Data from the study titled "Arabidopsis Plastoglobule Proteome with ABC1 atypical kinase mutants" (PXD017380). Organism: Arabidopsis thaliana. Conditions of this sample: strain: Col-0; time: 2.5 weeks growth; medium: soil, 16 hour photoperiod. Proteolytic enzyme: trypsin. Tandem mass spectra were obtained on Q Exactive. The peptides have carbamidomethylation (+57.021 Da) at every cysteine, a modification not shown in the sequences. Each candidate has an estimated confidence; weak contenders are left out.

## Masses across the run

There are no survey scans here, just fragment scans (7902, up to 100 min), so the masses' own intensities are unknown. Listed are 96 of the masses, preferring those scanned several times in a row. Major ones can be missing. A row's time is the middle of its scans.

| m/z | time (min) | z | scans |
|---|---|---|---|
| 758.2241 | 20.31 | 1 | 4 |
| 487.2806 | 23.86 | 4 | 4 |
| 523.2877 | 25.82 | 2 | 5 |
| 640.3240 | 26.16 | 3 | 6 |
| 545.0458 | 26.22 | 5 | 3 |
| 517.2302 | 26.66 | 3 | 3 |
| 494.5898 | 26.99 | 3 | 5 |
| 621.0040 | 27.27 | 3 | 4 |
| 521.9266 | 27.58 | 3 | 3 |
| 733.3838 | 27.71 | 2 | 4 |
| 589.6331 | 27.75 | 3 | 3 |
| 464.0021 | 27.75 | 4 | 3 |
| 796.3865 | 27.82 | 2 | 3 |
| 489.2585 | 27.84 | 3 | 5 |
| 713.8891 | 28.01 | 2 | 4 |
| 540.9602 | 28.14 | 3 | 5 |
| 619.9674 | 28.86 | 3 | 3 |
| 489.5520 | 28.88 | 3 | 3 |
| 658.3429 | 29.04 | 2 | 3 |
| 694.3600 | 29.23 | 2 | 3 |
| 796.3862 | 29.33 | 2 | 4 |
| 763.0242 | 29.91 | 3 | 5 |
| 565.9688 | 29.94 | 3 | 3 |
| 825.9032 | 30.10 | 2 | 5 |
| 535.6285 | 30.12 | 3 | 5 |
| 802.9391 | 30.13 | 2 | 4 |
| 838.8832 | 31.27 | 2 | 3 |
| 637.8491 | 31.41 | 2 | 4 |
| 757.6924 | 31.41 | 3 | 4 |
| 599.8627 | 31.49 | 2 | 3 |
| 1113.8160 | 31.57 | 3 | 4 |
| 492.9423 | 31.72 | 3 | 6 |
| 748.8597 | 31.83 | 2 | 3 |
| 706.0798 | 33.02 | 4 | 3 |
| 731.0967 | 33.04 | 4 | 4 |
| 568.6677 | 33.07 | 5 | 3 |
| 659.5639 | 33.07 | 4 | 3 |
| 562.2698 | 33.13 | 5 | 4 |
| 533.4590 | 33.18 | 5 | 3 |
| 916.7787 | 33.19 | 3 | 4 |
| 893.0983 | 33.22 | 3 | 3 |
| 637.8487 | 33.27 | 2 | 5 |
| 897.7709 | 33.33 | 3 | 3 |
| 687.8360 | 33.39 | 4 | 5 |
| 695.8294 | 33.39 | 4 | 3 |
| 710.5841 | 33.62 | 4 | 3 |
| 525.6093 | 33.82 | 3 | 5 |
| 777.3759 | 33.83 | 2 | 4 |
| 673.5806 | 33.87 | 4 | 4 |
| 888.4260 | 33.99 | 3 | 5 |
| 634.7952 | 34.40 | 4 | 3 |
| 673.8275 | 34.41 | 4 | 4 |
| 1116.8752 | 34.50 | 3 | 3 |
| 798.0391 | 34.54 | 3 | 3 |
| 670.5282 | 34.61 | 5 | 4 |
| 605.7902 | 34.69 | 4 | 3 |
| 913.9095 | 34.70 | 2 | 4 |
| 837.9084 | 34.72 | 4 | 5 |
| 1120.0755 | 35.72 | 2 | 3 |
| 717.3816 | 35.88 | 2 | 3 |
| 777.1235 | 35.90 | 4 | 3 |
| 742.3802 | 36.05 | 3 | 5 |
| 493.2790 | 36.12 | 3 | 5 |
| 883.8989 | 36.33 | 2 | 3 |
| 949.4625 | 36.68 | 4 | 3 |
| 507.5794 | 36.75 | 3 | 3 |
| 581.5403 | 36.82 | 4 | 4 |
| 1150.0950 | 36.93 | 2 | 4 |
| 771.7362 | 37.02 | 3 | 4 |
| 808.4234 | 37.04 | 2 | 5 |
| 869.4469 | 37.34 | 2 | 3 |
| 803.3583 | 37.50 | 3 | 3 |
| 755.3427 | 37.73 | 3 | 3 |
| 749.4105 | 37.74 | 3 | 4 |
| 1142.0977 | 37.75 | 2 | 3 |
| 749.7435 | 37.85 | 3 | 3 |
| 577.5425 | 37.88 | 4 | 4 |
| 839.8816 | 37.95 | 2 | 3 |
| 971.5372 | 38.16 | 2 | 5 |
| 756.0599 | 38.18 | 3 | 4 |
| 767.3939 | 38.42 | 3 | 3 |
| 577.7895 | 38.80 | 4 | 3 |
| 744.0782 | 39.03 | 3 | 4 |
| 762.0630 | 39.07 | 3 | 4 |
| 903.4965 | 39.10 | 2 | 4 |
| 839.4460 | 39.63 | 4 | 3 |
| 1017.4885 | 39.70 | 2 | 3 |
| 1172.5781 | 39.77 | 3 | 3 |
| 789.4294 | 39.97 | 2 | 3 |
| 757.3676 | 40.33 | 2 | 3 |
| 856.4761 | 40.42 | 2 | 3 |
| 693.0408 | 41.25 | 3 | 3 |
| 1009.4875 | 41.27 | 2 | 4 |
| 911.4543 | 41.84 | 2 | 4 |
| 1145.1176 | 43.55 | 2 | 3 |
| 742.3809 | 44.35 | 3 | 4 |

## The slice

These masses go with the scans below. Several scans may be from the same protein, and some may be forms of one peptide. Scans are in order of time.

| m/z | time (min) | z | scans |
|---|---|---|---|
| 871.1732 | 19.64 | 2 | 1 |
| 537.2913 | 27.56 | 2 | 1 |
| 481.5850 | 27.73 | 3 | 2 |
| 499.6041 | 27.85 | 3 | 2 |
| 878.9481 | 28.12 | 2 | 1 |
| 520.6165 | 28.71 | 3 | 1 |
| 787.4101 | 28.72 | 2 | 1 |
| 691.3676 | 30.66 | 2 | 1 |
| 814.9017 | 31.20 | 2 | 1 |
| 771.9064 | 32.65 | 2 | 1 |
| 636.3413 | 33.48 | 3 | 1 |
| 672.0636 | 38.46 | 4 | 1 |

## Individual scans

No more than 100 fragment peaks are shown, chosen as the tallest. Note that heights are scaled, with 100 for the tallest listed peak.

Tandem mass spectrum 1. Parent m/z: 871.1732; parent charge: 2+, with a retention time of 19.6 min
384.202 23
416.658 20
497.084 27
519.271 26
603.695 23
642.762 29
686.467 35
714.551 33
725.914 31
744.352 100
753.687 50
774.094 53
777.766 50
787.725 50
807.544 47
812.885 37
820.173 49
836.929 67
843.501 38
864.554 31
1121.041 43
Marked peaks: none
Putative peptide: none found

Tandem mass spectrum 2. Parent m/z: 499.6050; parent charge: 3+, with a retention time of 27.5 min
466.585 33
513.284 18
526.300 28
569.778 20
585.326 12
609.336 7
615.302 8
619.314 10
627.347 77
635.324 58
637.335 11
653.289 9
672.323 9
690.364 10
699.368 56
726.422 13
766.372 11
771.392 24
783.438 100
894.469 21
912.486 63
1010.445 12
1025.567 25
Marked peaks:
  526.30 y4
  627.35 y5 +T
  726.42 y6 +V
  783.44 y7 +G
  912.49 y8 +E
  1025.57 y9 +L
  513.28 y9++
  635.32 y11++ +DE
  699.37 y12++ +K
  466.59 y12+++
  585.33 b5
  771.39 b7 +EG
  619.31 b11++
  609.34 y5-H2O
  894.47 y8-H2O
  690.36 y12-H2O++
Putative peptide: VKDELEGVTHELK
P(correct): 99%
Protein: MAR-binding filament-like protein 1 (MFP1, Q9LW85)

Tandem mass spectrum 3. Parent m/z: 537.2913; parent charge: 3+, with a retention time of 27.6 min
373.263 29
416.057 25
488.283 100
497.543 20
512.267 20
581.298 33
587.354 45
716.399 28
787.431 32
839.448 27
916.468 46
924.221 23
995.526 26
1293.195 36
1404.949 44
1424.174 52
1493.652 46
Marked peaks:
  488.28 y4
  587.35 y5 +V
  716.40 y6 +E
  787.43 y7 +A
  916.47 y8 +E
  581.30 b5
  512.27 b9++
Putative peptide: TKDHVIEAEVDVVR
P(correct): 90%
Protein: Outer membrane OMP85 family protein (C24_LOCUS21258, A0A5S9Y1Z2)

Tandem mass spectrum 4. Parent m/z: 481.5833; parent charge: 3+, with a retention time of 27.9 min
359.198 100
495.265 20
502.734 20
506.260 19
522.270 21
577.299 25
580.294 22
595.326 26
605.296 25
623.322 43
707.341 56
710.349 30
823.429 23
Marked peaks:
  359.20 y3 +PDK
  506.26 y4 +F
  707.34 y6 +SN
  522.27 b5
  623.32 b6 +T
  823.43 b8 +IS
  605.30 b6-H2O
  595.33 a6
Putative peptide: AAIHETISNFPDK
P(correct): 99%
Protein: ABC transporter B family member 25, mitochondrial (ABCB25, Q9LVM1)

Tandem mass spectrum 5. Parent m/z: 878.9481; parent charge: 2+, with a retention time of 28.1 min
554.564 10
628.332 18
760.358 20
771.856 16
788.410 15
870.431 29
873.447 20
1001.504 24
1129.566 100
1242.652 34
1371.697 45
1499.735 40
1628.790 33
Marked peaks:
  760.36 y6
  873.45 y7 +L
  1001.50 y8 +Q
  1129.57 y9 +Q
  1242.65 y10 +I
  1371.70 y11 +E
  1499.74 y12 +Q
  1628.79 y13 +E
  628.33 b5
  870.43 precursor-NH3++
Putative peptide: KEQEIQQLNENLDR
P(correct): 99%
Protein: MAR-binding filament-like protein 1 (MFP1, Q9LW85)

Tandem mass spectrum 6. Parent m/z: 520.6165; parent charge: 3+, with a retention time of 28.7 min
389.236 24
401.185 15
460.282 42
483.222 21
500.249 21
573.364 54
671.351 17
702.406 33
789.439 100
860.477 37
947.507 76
Marked peaks:
  460.28 y4
  573.36 y5 +L
  702.41 y6 +E
  789.44 y7 +S
  860.48 y8 +A
  947.51 y9 +S
  500.25 b4
  483.22 b4-NH3
Putative peptide: QKNEISASELALEK
P(correct): 99%
Protein: MAR-binding filament-like protein 1 (MFP1, Q9LW85)

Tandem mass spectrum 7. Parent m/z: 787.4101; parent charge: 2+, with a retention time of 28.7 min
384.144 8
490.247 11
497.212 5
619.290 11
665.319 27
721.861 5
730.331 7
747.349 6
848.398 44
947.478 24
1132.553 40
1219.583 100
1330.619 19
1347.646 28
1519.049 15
Marked peaks:
  490.25 y4
  619.29 y5 +E
  747.35 y6 +Q
  848.40 y7 +T
  947.48 y8 +V
  1132.55 y10 +GQ
  1219.58 y11 +S
  1347.65 y12 +Q
  730.33 y6-NH3
  1330.62 y12-NH3
  665.32 y12-H2O++
  721.86 y13-H2O++
Putative peptide: LLQSGQVTQEDIDK
P(correct): 99%
Protein: 2-oxoglutarate dehydrogenase, mitochondrial (AT9943_LOCUS23167, A0A7G2FPY4)

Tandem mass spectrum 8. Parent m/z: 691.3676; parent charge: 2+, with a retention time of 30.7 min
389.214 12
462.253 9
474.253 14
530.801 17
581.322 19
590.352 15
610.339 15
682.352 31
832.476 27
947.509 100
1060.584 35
Marked peaks:
  462.25 y4
  590.35 y5 +K
  832.48 y7 +EL
  947.51 y8 +D
  474.25 y8++
  1060.58 y9 +I
  530.80 y9++
  581.32 y10++ +T
  682.35 precursor-H2O++
Putative peptide: YGTIDELKDTVK
P(correct): 99%
Protein: Alpha-amylase 3, chloroplastic (AMY3, Q94A41)

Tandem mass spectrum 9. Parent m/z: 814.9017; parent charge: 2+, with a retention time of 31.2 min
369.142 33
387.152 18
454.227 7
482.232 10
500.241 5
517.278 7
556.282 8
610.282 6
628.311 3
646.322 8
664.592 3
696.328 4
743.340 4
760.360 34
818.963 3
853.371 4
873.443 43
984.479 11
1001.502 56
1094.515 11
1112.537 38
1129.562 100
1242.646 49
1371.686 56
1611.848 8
Relative to scan 5, this peptide measures about 128.09 Da lighter. The peaks in common include that scan's y6, y7, y8, y9, y10 and y11. Shifted by that mass: that scan's b5 to 500.24 (b4 here).
Marked peaks:
  517.28 y4
  646.32 y5 +E
  760.36 y6 +N
  873.44 y7 +L
  1001.50 y8 +Q
  1129.56 y9 +Q
  1242.65 y10 +I
  1371.69 y11 +E
  387.15 b3 +EQE
  500.24 b4 +I
  628.31 y5-H2O
  743.34 y6-NH3
  984.48 y8-NH3
  556.28 y9-H2O++
  369.14 b3-H2O
  610.28 b5-H2O
  1094.52 b9-H2O
Putative peptide: EQEIQQLNENLDR
P(correct): 99%
Protein: MAR-binding filament-like protein 1 (MFP1, Q9LW85)

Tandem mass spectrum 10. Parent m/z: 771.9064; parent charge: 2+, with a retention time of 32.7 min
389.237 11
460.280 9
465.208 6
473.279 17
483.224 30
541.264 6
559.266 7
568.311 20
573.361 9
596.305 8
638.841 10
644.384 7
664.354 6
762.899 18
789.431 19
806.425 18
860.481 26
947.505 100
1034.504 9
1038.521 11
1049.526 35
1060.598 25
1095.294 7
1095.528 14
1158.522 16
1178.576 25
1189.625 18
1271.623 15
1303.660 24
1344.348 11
Against scan 6, the neutral mass is about 17.03 Da lighter. The peaks in common include scan 6's y4, y5, y7, y8 and y9. Moved by the same mass: that scan's b4 to 483.22.
Marked peaks:
  389.24 y3 +LEK
  460.28 y4 +A
  573.36 y5 +L
  789.43 y7 +SE
  860.48 y8 +A
  947.51 y9 +S
  1060.60 y10 +I
  1189.63 y11 +E
  1303.66 y12 +N
  483.22 b4
  596.31 b5 +I
  465.21 b4-H2O
  568.31 a5
  762.90 precursor-H2O++
Putative peptide: [Gln->pyro-Glu]-QKNEISASELALEK
P(correct): 99%
Protein: MAR-binding filament-like protein 1 (MFP1, Q9LW85)

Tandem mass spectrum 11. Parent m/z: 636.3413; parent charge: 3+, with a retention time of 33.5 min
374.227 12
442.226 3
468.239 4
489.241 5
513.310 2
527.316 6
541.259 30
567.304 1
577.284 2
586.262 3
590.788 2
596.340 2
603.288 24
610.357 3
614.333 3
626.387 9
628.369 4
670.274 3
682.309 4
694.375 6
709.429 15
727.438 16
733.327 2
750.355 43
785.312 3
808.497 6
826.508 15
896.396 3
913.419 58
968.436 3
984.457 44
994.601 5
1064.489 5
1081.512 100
Marked peaks:
  489.24 y4
  603.29 y5 +N
  750.36 y6 +F
  913.42 y7 +Y
  984.46 y8 +A
  1081.51 y9 +P
  541.26 y9++
  590.79 y10++ +V
  527.32 b5
  626.39 b6 +V
  727.44 b7 +T
  826.51 b8 +V
  994.60 b10 +PA
  586.26 y5-NH3
  733.33 y6-NH3
  896.40 y7-NH3
  1064.49 y9-NH3
  709.43 b7-H2O
  808.50 b8-H2O
Putative peptide: IKDAVVTVPAYFNDAQR
P(correct): 99%
Protein: Heat shock 70 kDa protein BIP1 (BIP1, Q9LKR3) (or a close relative)

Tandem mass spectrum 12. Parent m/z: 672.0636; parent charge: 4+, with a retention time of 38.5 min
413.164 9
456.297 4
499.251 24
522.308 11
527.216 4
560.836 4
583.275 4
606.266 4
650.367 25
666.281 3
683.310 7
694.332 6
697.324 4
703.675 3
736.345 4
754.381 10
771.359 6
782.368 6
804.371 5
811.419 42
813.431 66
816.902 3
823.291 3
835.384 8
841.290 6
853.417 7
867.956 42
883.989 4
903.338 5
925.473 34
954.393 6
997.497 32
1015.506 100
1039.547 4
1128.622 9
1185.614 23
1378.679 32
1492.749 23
Marked peaks:
  606.27 y6
  903.34 y9 +SGE[Cation:Al]
  771.36 y16++
  835.38 y18++ +GA
  683.31 b7
  782.37 b8 +V
  853.42 b9 +A
  666.28 b7-NH3
  754.38 a8
Putative peptide: GVNPDEAVAYGAAVQGGILSGEGGDETK and an aluminium ion in place of three protons (+23.958 Da), position not fixed by the fragments
P(correct): 40%
Protein: Heat shock 70 kDa protein BIP1 (BIP1, Q9LKR3) (or a close relative), if the peptide is right

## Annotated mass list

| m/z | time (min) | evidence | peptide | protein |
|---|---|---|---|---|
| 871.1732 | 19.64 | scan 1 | unassigned | - |
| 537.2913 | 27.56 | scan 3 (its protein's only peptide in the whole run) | TKDHVIEAEVDVVR | Outer membrane OMP85 family protein (A0A5S9Y1Z2) (rests on one peptide) |
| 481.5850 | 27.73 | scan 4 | AAIHETISNFPDK | ABCB25 |
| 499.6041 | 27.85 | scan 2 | VKDELEGVTHELK | MFP1 |
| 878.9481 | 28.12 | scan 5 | KEQEIQQLNENLDR | MFP1 |
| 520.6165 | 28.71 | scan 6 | QKNEISASELALEK | MFP1 |
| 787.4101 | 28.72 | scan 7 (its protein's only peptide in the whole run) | LLQSGQVTQEDIDK | 2-oxoglutarate dehydrogenase, mitochondrial (A0A7G2FPY4) (rests on one peptide) |
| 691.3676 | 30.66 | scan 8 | YGTIDELKDTVK | AMY3 |
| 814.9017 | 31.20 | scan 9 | EQEIQQLNENLDR | MFP1 |
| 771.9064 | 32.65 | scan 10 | [Gln->pyro-Glu]-QKNEISASELALEK | MFP1 |
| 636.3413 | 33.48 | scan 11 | IKDAVVTVPAYFNDAQR | BIP1 (or a close relative) |
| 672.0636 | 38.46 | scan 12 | GVNPDEAVAYGAAVQGGILSGEGGDETK plus an aluminium ion in place of three protons (+23.958 Da), site not determined (only a guess) | BIP1 (or a close relative), if the peptide is right |

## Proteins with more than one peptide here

- Scans 2, 5, 6, 9 and 10: 4 peptides of MAR-binding filament-like protein 1 (MFP1, Q9LW85). These scans cover residues 390-403, 501-514 and 520-532 of its 726 residues.